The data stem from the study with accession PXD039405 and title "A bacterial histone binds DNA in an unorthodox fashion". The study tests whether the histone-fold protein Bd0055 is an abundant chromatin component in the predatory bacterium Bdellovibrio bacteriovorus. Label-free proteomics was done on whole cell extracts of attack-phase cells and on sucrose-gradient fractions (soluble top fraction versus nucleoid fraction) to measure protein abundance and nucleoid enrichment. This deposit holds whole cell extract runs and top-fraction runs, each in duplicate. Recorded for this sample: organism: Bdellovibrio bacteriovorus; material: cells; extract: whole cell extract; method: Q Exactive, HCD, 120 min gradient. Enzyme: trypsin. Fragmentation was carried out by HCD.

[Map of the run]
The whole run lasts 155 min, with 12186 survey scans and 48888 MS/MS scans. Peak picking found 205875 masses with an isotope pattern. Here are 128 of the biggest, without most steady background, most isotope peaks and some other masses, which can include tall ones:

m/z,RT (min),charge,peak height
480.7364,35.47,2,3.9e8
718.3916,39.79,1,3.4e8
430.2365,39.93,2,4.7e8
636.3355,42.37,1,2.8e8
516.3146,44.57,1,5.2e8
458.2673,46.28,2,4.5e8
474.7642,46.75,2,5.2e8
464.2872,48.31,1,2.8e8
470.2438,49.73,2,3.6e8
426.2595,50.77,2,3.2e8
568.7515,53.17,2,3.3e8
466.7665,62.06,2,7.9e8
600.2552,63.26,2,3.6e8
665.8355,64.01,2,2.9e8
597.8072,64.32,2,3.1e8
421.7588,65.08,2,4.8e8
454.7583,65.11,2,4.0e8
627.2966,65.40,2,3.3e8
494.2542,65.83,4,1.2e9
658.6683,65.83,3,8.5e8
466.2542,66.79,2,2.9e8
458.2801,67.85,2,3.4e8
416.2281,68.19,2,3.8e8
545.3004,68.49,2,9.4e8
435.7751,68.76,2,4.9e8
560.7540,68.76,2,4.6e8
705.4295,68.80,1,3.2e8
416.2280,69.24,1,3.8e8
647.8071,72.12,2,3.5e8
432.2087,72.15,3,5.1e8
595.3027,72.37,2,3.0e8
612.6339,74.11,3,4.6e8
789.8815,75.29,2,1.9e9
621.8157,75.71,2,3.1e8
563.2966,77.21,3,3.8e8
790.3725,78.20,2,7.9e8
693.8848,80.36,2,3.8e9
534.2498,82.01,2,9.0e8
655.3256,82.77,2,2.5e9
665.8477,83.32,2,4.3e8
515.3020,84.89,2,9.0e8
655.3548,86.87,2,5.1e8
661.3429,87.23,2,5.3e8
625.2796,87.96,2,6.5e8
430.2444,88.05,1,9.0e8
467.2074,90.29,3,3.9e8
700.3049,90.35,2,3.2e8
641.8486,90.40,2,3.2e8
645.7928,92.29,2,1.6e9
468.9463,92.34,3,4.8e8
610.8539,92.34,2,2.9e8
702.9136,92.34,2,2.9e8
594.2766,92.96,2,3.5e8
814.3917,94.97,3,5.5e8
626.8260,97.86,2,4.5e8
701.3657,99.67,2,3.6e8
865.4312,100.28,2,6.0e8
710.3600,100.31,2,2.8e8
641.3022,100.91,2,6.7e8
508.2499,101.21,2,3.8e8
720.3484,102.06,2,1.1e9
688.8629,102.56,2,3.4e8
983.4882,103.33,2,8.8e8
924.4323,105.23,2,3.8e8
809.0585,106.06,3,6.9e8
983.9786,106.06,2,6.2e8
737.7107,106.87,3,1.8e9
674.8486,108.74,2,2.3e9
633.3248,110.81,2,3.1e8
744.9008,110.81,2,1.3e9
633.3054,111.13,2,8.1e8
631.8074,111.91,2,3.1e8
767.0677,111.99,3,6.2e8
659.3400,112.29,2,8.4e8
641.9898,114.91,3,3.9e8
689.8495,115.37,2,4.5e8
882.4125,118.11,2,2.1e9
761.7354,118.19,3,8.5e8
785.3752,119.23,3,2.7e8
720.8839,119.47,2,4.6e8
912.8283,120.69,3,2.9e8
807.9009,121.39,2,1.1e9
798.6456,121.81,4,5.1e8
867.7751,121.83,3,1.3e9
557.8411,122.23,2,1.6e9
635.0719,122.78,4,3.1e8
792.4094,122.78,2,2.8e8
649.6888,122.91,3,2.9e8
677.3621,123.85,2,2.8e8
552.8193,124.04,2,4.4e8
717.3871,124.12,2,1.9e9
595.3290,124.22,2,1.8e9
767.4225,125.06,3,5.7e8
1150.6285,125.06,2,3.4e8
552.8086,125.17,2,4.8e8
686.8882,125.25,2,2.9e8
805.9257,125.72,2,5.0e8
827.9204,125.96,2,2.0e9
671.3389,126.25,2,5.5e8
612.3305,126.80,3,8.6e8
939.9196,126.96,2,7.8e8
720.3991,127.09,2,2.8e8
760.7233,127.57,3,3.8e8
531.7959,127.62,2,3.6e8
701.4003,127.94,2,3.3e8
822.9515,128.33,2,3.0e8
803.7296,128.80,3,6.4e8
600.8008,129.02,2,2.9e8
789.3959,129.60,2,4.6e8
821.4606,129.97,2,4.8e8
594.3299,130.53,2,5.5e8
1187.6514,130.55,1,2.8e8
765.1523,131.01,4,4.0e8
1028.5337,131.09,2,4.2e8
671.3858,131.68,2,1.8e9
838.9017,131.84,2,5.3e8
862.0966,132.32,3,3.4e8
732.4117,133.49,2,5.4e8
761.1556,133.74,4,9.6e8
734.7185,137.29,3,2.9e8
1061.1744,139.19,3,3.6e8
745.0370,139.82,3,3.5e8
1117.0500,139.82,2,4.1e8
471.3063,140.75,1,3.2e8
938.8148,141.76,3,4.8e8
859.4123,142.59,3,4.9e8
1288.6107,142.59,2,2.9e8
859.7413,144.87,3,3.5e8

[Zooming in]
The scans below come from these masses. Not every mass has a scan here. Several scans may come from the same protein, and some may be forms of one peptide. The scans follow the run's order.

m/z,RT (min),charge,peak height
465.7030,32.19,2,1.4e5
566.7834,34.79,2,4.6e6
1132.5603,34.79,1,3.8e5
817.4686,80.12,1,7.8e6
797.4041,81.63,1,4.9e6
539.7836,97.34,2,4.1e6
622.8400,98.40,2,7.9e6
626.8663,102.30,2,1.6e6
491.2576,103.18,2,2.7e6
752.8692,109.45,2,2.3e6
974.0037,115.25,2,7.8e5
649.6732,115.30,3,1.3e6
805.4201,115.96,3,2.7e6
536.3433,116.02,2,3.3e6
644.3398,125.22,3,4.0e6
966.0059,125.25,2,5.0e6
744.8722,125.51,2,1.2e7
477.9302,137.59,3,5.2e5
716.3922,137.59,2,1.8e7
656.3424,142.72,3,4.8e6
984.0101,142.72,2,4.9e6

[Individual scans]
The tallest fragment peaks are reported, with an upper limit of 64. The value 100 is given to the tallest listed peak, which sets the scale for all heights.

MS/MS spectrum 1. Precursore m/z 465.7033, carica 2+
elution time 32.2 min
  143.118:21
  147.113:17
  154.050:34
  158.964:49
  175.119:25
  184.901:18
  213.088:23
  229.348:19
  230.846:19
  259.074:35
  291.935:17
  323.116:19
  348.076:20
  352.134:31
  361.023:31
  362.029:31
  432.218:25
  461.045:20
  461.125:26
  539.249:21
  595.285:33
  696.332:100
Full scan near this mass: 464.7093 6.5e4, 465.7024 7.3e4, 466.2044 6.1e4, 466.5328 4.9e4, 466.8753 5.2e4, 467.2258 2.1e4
Marked peaks: 175.119 y1, 432.218 y3, 595.285 y4, 696.332 y5
Suggested sequence: SM[Oxidation]TYQER - high, 99%

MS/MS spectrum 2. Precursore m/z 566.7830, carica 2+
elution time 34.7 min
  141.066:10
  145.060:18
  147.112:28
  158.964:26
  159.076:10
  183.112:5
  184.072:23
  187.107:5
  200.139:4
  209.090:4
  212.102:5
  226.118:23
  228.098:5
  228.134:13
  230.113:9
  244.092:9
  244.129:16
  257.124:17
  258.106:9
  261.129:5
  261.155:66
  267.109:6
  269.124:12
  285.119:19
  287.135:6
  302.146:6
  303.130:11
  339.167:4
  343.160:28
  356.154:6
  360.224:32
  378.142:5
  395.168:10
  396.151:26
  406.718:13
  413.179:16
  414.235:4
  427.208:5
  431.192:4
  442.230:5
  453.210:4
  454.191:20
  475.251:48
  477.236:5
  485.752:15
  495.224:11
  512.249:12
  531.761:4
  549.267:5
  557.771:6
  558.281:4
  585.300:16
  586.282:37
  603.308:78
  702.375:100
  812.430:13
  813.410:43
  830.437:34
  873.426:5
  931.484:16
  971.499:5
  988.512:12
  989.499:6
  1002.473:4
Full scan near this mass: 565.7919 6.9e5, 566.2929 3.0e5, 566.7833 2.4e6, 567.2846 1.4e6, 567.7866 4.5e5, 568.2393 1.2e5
Marked peaks: 147.112 y1, 261.155 y2, 360.224 y3, 475.251 y4, 603.308 y5, 702.375 y6, 830.437 y7, 931.484 y8, 988.512 y9, 145.060 b2, 303.130 b4, 431.192 b5, 244.129 y2-NH3, 585.300 y5-H2O, 586.282 y5-NH3, 812.430 y7-H2O, 813.410 y7-NH3, 406.718 y7-H2O(2+), 485.752 y9-H2O(2+), 184.072 b3-H2O, 285.119 b4-H2O, 413.179 b5-H2O, 512.249 b6-H2O, 141.066 int. GT-H2O, 159.076 int. GT, 200.139 int. QV-CO, 212.102 int. TQ-H2O, 228.134 int. QV, 230.113 int. TQ, 244.092 int. QD, 269.124 int. GTQ-H2O, 287.135 int. GTQ, 343.160 int. VQD, 442.230 int. VQDV
Suggested sequence: GSGTQVQDVNK - high, 99%

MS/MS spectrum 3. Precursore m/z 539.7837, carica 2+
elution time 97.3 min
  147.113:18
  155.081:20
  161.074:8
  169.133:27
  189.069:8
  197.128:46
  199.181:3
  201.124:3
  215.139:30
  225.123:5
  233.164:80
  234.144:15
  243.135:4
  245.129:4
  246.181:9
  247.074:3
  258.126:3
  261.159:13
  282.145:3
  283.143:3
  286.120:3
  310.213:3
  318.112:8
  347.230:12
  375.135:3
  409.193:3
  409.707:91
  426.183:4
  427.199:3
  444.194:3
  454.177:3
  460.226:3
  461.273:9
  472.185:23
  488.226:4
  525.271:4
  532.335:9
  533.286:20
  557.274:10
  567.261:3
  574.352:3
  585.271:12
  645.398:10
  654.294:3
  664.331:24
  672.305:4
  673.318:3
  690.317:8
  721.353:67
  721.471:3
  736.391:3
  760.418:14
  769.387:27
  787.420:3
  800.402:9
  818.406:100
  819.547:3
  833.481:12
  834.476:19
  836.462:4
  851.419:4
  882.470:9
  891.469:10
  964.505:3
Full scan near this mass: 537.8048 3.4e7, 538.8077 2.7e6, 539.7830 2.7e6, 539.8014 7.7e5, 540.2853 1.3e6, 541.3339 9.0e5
Marked peaks: 147.113 y1, 234.144 y2, 347.230 y3, 664.331 y6, 721.353 y7, 818.406 y8, 409.707 y8(2+), 261.159 b2, 800.402 y8-H2O, 233.164 a2, 155.081 int. PG, 161.074 int. GM-CO, 189.069 int. GM, 201.124 int. LS, 215.139 int. EL-CO, 225.123 int. EL-H2O, 243.135 int. EL, 286.120 int. PGM, 318.112 int. MGE, 375.135 int. GMGE, 472.185 int. PGMGE, 585.271 int. PGMGEL
Suggested sequence: FLPGMGELSK - high, 99%

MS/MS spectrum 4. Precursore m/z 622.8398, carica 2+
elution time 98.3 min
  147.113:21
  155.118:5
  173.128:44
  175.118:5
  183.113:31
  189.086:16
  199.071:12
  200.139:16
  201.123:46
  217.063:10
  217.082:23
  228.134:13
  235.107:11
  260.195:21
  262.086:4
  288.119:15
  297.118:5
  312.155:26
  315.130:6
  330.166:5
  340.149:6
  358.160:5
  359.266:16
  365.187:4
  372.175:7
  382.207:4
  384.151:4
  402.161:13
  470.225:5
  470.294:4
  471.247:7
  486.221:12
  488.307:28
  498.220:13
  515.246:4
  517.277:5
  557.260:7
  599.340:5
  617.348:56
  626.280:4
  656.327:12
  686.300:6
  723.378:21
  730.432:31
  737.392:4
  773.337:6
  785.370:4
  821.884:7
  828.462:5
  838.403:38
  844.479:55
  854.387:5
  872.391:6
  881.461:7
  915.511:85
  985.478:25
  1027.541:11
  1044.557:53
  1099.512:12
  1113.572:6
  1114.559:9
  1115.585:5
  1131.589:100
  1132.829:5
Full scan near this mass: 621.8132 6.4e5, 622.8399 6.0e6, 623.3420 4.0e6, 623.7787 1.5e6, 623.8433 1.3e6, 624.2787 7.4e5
Marked peaks: 147.113 y1, 260.195 y2, 359.266 y3, 488.307 y4, 617.348 y5, 730.432 y6, 844.479 y7, 915.511 y8, 1044.557 y9, 1131.589 y10, 201.123 b2, 330.166 b3, 515.246 b5, 985.478 b9, 470.294 y4-H2O, 599.340 y5-H2O, 1113.572 y10-H2O, 1114.559 y10-NH3, 183.113 b2-H2O, 312.155 b3-H2O, 498.220 b5-NH3, 173.128 a2, 189.086 int. SE-CO, 199.071 int. SE-H2O, 200.139 int. NI-CO, 217.082 int. SE, 228.134 int. NI, 288.119 int. SEA, 297.118 int. EAN-H2O, 315.130 int. EAN, 340.149 int. EEV-H2O, 358.160 int. EEV, 372.175 int. IEE, 402.161 int. SEAN, 471.247 int. IEEV, 486.221 int. NIEE
Suggested sequence: ISEANIEEVIK - high, 99%

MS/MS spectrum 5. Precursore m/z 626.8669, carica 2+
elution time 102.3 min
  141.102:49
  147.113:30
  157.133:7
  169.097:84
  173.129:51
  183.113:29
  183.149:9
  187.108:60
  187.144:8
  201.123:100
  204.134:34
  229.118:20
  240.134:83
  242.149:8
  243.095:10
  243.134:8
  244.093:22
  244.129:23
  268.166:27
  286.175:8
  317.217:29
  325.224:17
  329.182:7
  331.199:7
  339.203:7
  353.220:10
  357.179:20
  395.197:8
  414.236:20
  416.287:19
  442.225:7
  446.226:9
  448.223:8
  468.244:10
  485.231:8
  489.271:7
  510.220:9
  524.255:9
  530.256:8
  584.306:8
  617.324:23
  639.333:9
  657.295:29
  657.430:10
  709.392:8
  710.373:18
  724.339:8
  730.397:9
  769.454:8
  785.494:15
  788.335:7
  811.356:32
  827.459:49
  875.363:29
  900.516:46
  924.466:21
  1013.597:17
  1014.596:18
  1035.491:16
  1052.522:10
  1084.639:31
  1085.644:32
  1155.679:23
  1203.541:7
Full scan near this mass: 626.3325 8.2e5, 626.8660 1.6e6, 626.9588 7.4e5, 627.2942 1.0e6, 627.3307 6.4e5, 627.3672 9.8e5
Marked peaks: 147.113 y1, 204.134 y2, 317.217 y3, 416.287 y4, 657.430 y6, 785.494 y7, 900.516 y8, 1013.597 y9, 1084.639 y10, 1155.679 y11, 169.097 b2, 240.134 b3, 353.220 b4, 468.244 b5, 709.392 b7, 187.108 y2-NH3, 141.102 a2, 325.224 a4, 201.123 int. ID-CO, 229.118 int. ID, 242.149 int. QL, 244.093 int. DQ, 357.179 int. IDQ, 1014.596 y9 isotope, 1085.644 y10 isotope
Suggested sequence: PAAIDQLQVLGK - high, 99%

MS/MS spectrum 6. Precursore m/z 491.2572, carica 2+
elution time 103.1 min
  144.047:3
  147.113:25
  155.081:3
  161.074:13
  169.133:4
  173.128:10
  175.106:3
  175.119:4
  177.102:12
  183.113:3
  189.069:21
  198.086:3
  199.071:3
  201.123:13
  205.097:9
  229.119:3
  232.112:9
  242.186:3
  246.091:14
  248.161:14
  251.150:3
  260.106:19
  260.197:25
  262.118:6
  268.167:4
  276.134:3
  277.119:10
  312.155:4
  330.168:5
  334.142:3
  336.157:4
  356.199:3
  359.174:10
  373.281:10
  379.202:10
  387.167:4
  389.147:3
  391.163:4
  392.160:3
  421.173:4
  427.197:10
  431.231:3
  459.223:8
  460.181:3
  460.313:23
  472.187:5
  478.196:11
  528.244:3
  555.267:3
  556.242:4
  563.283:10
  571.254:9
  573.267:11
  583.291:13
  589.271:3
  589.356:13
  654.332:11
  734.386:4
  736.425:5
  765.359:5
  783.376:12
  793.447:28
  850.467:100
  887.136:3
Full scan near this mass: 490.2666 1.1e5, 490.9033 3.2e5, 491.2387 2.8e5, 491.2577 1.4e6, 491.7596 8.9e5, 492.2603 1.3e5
Marked peaks: 147.113 y1, 260.197 y2, 373.281 y3, 460.313 y4, 589.356 y5, 736.425 y6, 793.447 y7, 850.467 y8, 189.069 b2, 246.091 b3, 242.186 y2-H2O, 161.074 a2, 173.128 int. SI-CO, 177.102 int. GF-CO, 183.113 int. SI-H2O, 201.123 int. SI, 205.097 int. GF, 262.118 int. GGF, 277.119 int. FE, 312.155 int. ESI-H2O, 330.168 int. ESI, 334.142 int. GFE, 391.163 int. GGFE, 421.173 int. GFES
Suggested sequence: MGGFESILK - high, 99%
Probable co-eluting peptide: VC[Carbamidomethyl]VETVEAGFMTK/3 at m/z 490.90, with 248.161 y2, 260.106 b2, 359.174 b3, 379.202 y3, 583.291 y5, 654.332 y6, 783.376 y7

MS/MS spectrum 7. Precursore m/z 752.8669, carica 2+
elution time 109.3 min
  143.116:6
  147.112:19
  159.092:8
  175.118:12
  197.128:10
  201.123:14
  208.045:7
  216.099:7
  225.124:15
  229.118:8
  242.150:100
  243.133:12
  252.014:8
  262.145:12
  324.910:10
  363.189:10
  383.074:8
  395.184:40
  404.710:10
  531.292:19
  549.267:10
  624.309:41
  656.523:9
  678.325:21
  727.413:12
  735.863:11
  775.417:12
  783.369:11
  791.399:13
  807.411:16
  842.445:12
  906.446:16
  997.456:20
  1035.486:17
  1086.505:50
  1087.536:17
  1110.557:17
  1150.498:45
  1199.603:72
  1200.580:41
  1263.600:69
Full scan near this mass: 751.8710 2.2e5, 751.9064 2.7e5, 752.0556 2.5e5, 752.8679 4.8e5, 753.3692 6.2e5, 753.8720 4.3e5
Marked peaks: 175.118 y1, 531.292 y5, 678.325 y6, 791.399 y7, 906.446 y8, 1035.486 y9, 1150.498 y10, 1263.600 y11, 242.150 b2, 727.413 y7-CH4SO, 1086.505 y10-CH4SO, 225.124 b2-NH3
Suggested sequence: LQIDEDLM[Oxidation]GELGR - high, 99%

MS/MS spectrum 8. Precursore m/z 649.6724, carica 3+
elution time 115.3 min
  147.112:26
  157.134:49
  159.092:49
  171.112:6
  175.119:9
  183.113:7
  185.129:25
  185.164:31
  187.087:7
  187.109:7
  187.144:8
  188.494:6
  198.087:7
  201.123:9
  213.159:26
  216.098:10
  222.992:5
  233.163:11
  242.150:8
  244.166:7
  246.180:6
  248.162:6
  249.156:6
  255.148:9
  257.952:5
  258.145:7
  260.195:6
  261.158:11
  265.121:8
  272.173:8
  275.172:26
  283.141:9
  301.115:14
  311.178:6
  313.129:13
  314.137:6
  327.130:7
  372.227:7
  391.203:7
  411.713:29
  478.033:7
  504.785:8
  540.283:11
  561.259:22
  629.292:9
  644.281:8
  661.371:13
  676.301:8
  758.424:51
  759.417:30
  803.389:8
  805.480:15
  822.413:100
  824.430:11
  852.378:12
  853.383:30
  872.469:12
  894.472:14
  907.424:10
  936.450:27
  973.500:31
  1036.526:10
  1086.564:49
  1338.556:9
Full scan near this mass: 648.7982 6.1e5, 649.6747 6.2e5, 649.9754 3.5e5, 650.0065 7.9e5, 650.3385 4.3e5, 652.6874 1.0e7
Marked peaks: 147.112 y1, 246.180 y2, 540.283 y4, 822.413 y7, 411.713 y7(2+), 936.450 y8, 185.129 b2, 242.150 b3, 894.472 b9-H2O, 157.134 a2, 283.141 int. PGQ, 301.115 int. GQD
Suggested sequence: ALGQDVLTNVNPGQM[Oxidation]FVK - fairly high, 90%

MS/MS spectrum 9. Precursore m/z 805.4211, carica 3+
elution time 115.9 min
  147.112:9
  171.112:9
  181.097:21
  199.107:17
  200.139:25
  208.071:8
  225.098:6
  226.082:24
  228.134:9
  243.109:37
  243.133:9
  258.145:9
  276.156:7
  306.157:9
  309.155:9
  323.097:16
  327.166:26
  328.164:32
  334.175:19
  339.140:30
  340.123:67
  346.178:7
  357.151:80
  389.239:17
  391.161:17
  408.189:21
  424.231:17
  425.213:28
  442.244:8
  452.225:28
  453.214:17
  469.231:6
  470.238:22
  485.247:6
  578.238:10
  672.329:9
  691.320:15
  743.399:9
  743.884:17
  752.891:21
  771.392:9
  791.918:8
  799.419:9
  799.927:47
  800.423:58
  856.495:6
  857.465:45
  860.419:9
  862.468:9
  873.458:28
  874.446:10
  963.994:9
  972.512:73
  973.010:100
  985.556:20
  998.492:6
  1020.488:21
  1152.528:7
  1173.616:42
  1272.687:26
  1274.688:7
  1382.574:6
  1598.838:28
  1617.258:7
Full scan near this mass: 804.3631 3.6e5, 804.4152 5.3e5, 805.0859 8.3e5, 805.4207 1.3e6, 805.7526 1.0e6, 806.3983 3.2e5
Marked peaks: 147.112 y1, 276.156 y2, 389.239 y3, 857.465 y7, 985.556 y8, 1173.616 y10, 1272.687 y11, 1598.838 y14, 799.927 y14(2+), 873.458 y15(2+), 972.512 y17(2+), 243.109 b2, 357.151 b3, 470.238 b4, 258.145 y2-H2O, 963.994 y17-NH3(2+), 225.098 b2-H2O, 226.082 b2-NH3, 339.140 b3-H2O, 340.123 b3-NH3, 452.225 b4-H2O, 453.214 b4-NH3, 442.244 a4, 799.419 prec-NH3(3+), 171.112 int. PT-CO, 181.097 int. PT-H2O, 199.107 int. PT, 200.139 int. NI-CO, 228.134 int. NI, 243.133 int. EI, 309.155 int. PTQ-H2O, 327.166 int. PTQ, 328.164 int. PTF-H2O, 346.178 int. PTF, 469.231 int. PEEI, 800.423 y14(2+) isotope, 973.010 y17(2+) isotope
Suggested sequence: QNNIPTFPTQVGMKPEEILEK isolated at M+1 - high, 99%

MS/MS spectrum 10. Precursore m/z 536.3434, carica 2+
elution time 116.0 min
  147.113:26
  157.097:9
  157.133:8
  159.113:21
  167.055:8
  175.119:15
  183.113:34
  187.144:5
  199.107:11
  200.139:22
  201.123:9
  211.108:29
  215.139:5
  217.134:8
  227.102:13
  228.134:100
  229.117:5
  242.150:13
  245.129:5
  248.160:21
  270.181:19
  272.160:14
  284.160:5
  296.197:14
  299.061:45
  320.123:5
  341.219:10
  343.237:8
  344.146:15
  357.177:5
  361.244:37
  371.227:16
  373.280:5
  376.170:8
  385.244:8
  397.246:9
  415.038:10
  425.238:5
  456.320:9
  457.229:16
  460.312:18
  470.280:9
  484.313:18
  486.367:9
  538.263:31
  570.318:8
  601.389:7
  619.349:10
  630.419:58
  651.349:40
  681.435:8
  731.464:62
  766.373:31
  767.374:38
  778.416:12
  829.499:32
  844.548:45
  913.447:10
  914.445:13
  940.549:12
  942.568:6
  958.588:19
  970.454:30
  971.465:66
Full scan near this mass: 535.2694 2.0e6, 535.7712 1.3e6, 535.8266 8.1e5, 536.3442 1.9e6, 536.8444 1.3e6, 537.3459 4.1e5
Marked peaks: 147.113 y1, 248.160 y2, 361.244 y3, 460.312 y4, 630.419 y6, 731.464 y7, 844.548 y8, 958.588 y9, 228.134 b2, 341.219 b3, 343.237 y3-H2O, 211.108 b2-NH3, 425.238 b4-NH3, 200.139 a2, 270.181 int. GLV, 272.160 int. LTG, 371.227 int. TGLV, 385.244 int. LTGL
Suggested sequence: LNLTGLVLTK - high, 99%
Probable co-eluting peptide: VGFDLSFER/2 at m/z 535.27, with 157.097 b2, 175.119 y1, 538.263 y4, 651.349 y5, 766.373 b7, 913.447 y7

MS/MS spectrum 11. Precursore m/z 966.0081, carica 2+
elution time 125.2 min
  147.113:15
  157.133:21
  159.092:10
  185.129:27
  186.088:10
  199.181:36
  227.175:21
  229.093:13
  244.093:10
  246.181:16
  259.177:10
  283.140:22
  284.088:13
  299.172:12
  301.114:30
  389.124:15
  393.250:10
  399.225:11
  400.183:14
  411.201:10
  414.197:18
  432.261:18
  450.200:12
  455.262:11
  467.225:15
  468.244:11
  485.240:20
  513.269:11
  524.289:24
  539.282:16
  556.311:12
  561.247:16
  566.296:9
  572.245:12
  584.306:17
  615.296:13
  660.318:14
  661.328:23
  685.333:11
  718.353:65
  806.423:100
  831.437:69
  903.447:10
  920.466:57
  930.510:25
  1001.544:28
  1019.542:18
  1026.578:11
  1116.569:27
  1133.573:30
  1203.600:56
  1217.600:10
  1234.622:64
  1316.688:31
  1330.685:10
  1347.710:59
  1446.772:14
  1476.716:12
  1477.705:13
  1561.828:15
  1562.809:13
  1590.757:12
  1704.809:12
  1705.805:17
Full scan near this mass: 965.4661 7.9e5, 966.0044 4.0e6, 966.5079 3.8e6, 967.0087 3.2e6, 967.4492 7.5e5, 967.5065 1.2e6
Relative to scan 8, this peptide measures about 15.99 Da lighter. The peaks in common include that scan's b2, y1 and y2. Shifted by that mass: that scan's y4 to 524.289, y7 to 806.423, y8 to 920.466.
Marked peaks: 147.113 y1, 246.181 y2, 393.250 y3, 524.289 y4, 806.423 y7, 920.466 y8, 1019.542 y9, 1133.573 y10, 1234.622 y11, 1347.710 y12, 1446.772 y13, 1561.828 y14, 185.129 b2, 485.240 b5, 584.306 b6, 903.447 y8-NH3, 1116.569 y10-NH3, 1217.600 y11-NH3, 1330.685 y12-NH3, 467.225 b5-H2O, 566.296 b6-H2O, 157.133 a2, 556.311 a6, 186.088 int. GQ, 244.093 int. QD, 283.140 int. PGQ, 299.172 int. LGQ, 301.114 int. GQD, 400.183 int. GQDV, 414.197 int. LGQD, 561.247 int. PGQMF, 660.318 int. PGQMFV
Suggested sequence: ALGQDVLTNVNPGQMFVK - high, 99%

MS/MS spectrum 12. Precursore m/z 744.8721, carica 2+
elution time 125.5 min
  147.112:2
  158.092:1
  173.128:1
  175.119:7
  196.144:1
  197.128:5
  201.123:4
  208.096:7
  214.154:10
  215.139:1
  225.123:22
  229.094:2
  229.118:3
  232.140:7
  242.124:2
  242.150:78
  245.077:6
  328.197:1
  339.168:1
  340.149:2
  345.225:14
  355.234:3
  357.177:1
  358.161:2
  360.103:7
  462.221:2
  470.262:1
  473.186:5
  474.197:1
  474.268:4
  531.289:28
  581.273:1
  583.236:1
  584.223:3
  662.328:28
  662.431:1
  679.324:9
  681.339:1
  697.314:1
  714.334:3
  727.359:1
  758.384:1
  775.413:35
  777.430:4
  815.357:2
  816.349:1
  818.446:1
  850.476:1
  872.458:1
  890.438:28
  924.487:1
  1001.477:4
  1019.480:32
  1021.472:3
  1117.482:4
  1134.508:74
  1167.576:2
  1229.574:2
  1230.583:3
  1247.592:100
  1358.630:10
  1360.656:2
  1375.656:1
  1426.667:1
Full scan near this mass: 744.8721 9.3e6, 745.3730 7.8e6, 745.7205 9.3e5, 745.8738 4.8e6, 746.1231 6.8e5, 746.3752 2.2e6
Against scan 7, the neutral mass is about 15.99 Da lighter. Recurring here: scan 7's b2, y1 and y5. Shifted by that mass: scan 7's y6 to 662.328, y7 to 775.413, y8 to 890.438, y9 to 1019.480, y10 to 1134.508.
Marked peaks: 175.119 y1, 232.140 y2, 345.225 y3, 474.268 y4, 531.289 y5, 662.328 y6, 775.413 y7, 890.438 y8, 1019.480 y9, 1134.508 y10, 1247.592 y11, 1375.656 y12, 242.150 b2, 355.234 b3, 470.262 b4, 714.334 b6, 158.092 y1-NH3, 328.197 y3-NH3, 758.384 y7-NH3, 1001.477 y9-H2O, 1117.482 y10-NH3, 1229.574 y11-H2O, 1358.630 y12-NH3, 679.324 y12-H2O(2+), 225.123 b2-NH3, 214.154 a2, 201.123 int. ID-CO, 229.118 int. ID, 245.077 int. DE, 340.149 int. IDE-H2O, 357.177 int. QID, 358.161 int. IDE, 360.103 int. DED, 473.186 int. IDED
Suggested sequence: LQIDEDLMGELGR - high, 99%

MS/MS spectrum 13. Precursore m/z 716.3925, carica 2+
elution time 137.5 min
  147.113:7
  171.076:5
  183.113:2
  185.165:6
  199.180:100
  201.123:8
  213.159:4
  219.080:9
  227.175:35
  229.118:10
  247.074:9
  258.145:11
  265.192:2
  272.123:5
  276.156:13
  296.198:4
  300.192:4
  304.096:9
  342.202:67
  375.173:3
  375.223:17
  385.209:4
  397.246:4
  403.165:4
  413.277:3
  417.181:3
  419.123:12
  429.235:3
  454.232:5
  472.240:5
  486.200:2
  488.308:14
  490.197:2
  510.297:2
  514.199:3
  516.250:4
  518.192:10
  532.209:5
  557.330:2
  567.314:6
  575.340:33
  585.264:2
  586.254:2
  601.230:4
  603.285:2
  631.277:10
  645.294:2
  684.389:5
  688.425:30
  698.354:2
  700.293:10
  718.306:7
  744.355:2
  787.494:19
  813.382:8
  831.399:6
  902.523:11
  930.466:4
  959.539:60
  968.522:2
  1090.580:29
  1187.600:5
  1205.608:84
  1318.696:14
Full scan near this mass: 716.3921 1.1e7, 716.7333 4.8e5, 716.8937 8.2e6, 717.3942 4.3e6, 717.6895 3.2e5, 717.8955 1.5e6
Marked peaks: 147.113 y1, 276.156 y2, 375.223 y3, 488.308 y4, 575.340 y5, 688.425 y6, 787.494 y7, 902.523 y8, 959.539 y9, 1090.580 y10, 1205.608 y11, 1318.696 y12, 227.175 b2, 342.202 b3, 645.294 b6, 744.355 b7, 258.145 y2-H2O, 557.330 y5-H2O, 1187.600 y11-H2O, 199.180 a2, 183.113 int. LS-H2O, 185.165 int. VL-CO, 201.123 int. LS, 213.159 int. VL, 219.080 int. DM-CO, 229.118 int. LD, 247.074 int. DM, 272.123 int. GDV, 300.192 int. VLS, 304.096 int. DMG, 385.209 int. GDVL, 403.165 int. MGDV, 413.277 int. VLSL, 417.181 int. LDMG, 419.123 int. DMGD, 429.235 int. SLVE
Suggested sequence: ILDMGDVLSLVEK - high, 99%

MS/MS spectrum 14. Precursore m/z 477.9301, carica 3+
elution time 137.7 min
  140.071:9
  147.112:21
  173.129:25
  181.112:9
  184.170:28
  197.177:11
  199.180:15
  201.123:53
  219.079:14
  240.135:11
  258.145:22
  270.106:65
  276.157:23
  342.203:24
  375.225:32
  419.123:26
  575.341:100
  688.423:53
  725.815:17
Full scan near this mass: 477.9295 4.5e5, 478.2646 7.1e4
Same neutral mass as scan 13, at another charge and at about the same time. The peaks in common include scan 13's b3, y1, y2, y3, y5 and y6.
Marked peaks: 147.112 y1, 276.157 y2, 375.225 y3, 575.341 y5, 688.423 y6, 342.203 b3, 258.145 y2-H2O, 199.180 a2, 173.129 int. LS-CO, 201.123 int. LS, 419.123 int. DMGD
Suggested sequence: ILDMGDVLSLVEK - high, 99%

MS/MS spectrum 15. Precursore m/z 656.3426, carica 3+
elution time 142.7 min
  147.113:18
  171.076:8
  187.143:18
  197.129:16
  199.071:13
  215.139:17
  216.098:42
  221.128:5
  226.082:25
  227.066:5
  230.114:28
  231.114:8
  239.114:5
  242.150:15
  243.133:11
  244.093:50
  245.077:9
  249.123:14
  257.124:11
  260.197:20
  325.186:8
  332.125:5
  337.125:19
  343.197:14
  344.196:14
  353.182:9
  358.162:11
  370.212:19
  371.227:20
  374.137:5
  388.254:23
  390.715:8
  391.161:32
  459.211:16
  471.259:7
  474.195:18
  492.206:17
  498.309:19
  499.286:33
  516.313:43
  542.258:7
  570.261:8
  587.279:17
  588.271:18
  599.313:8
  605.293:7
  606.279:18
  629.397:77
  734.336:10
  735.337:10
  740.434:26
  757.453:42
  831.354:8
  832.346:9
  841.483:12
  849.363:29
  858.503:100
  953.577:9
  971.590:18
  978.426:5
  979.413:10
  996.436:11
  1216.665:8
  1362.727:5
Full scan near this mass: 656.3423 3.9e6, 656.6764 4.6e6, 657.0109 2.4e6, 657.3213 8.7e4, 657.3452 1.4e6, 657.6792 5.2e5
Marked peaks: 147.113 y1, 260.197 y2, 388.254 y3, 516.313 y4, 629.397 y5, 757.453 y6, 858.503 y7, 971.590 y8, 1362.727 y11, 244.093 b2, 391.161 b3, 492.206 b4, 605.293 b5, 734.336 b6, 849.363 b7, 996.436 b8, 371.227 y3-NH3, 499.286 y4-NH3, 740.434 y6-NH3, 841.483 y7-NH3, 953.577 y8-H2O, 1216.665 y10-NH3, 226.082 b2-H2O, 227.066 b2-NH3, 374.137 b3-NH3, 474.195 b4-H2O, 587.279 b5-H2O, 588.271 b5-NH3, 831.354 b7-H2O, 978.426 b8-H2O, 216.098 a2, 187.143 int. TL-CO, 197.129 int. TL-H2O, 215.139 int. TL, 221.128 int. FT-CO, 230.114 int. TQ, 231.114 int. FT-H2O, 242.150 int. QI, 243.133 int. LE, 245.077 int. ED, 249.123 int. FT, 257.124 int. QQ, 325.186 int. LTQ-H2O, 343.197 int. LTQ, 358.162 int. LED, 459.211 int. TLED, 471.259 int. TQIQ
Suggested sequence: NEFTLEDFLTQIQQLK - high, 99%

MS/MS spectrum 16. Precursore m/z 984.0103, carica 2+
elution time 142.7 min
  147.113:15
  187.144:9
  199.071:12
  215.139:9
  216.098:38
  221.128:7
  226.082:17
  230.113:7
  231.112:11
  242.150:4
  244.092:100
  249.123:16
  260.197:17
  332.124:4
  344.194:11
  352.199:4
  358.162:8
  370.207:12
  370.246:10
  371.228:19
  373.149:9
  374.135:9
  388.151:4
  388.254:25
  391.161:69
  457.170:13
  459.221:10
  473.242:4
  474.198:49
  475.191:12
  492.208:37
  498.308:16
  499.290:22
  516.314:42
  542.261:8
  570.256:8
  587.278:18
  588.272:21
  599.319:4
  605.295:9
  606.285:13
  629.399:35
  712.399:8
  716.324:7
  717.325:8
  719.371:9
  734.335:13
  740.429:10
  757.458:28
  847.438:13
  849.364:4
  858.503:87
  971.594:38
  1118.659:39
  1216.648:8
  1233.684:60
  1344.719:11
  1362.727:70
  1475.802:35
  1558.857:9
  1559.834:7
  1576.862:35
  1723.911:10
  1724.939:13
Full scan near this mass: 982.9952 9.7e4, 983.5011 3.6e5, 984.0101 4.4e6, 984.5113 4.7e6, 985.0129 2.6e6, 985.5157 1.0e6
The same neutral mass as scan 15, at another charge and at about the same time. The peaks in common include scan 15's y2, y3, y4, y5, y6, y7, y8 and y11.
Marked peaks: 147.113 y1, 260.197 y2, 388.254 y3, 516.314 y4, 629.399 y5, 757.458 y6, 858.503 y7, 971.594 y8, 1118.659 y9, 1233.684 y10, 1362.727 y11, 1475.802 y12, 1576.862 y13, 1723.911 y14, 244.092 b2, 391.161 b3, 492.208 b4, 605.295 b5, 734.335 b6, 849.364 b7, 370.246 y3-H2O, 371.228 y3-NH3, 499.290 y4-NH3, 740.429 y6-NH3, 1216.648 y10-NH3, 1344.719 y11-H2O, 1558.857 y13-H2O, 1559.834 y13-NH3, 226.082 b2-H2O, 373.149 b3-H2O, 374.135 b3-NH3, 474.198 b4-H2O, 587.278 b5-H2O, 588.272 b5-NH3, 716.324 b6-H2O, 216.098 a2, 187.144 int. TL-CO, 215.139 int. TL, 221.128 int. FT-CO, 230.113 int. TQ, 231.112 int. FT-H2O, 242.150 int. QI, 249.123 int. FT, 358.162 int. LED, 370.207 int. QIQ
Suggested sequence: NEFTLEDFLTQIQQLK - high, 99%

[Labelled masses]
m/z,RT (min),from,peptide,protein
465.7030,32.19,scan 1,SM[Oxidation]TYQER,srp54
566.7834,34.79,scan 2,GSGTQVQDVNK,srp54
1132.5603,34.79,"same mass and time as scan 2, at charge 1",GSGTQVQDVNK,srp54
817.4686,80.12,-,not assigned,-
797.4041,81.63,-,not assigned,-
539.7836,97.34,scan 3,FLPGMGELSK,srp54
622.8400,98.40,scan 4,ISEANIEEVIK,srp54
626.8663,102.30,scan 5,PAAIDQLQVLGK,srp54
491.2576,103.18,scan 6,MGGFESILK,srp54
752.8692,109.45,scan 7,LQIDEDLM[Oxidation]GELGR,srp54
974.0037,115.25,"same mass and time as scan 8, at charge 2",ALGQDVLTNVNPGQM[Oxidation]FVK,srp54
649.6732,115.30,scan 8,ALGQDVLTNVNPGQM[Oxidation]FVK,srp54
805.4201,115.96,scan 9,QNNIPTFPTQVGMKPEEILEK isolated at M+1,srp54
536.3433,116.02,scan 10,LNLTGLVLTK,srp54
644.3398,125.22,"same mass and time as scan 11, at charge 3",ALGQDVLTNVNPGQMFVK,srp54
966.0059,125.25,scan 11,ALGQDVLTNVNPGQMFVK,srp54
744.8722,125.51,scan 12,LQIDEDLMGELGR,srp54
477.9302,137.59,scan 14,ILDMGDVLSLVEK,srp54
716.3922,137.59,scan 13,ILDMGDVLSLVEK,srp54
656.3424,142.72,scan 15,NEFTLEDFLTQIQQLK,srp54
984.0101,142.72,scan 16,NEFTLEDFLTQIQQLK,srp54

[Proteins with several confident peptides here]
- Scans 1, 2, 3, 4, 5, 6, 7, 8, 9, 10, 11, 12, 13, 14, 15 and 16: 12 peptides of Signal recognition particle protein (srp54, Q6ML93). These scans cover residues 29-39, 66-83, 148-180, 201-213, 246-255, 300-312, 332-347, 349-367, 388-394 and 411-421 of its 450 residues.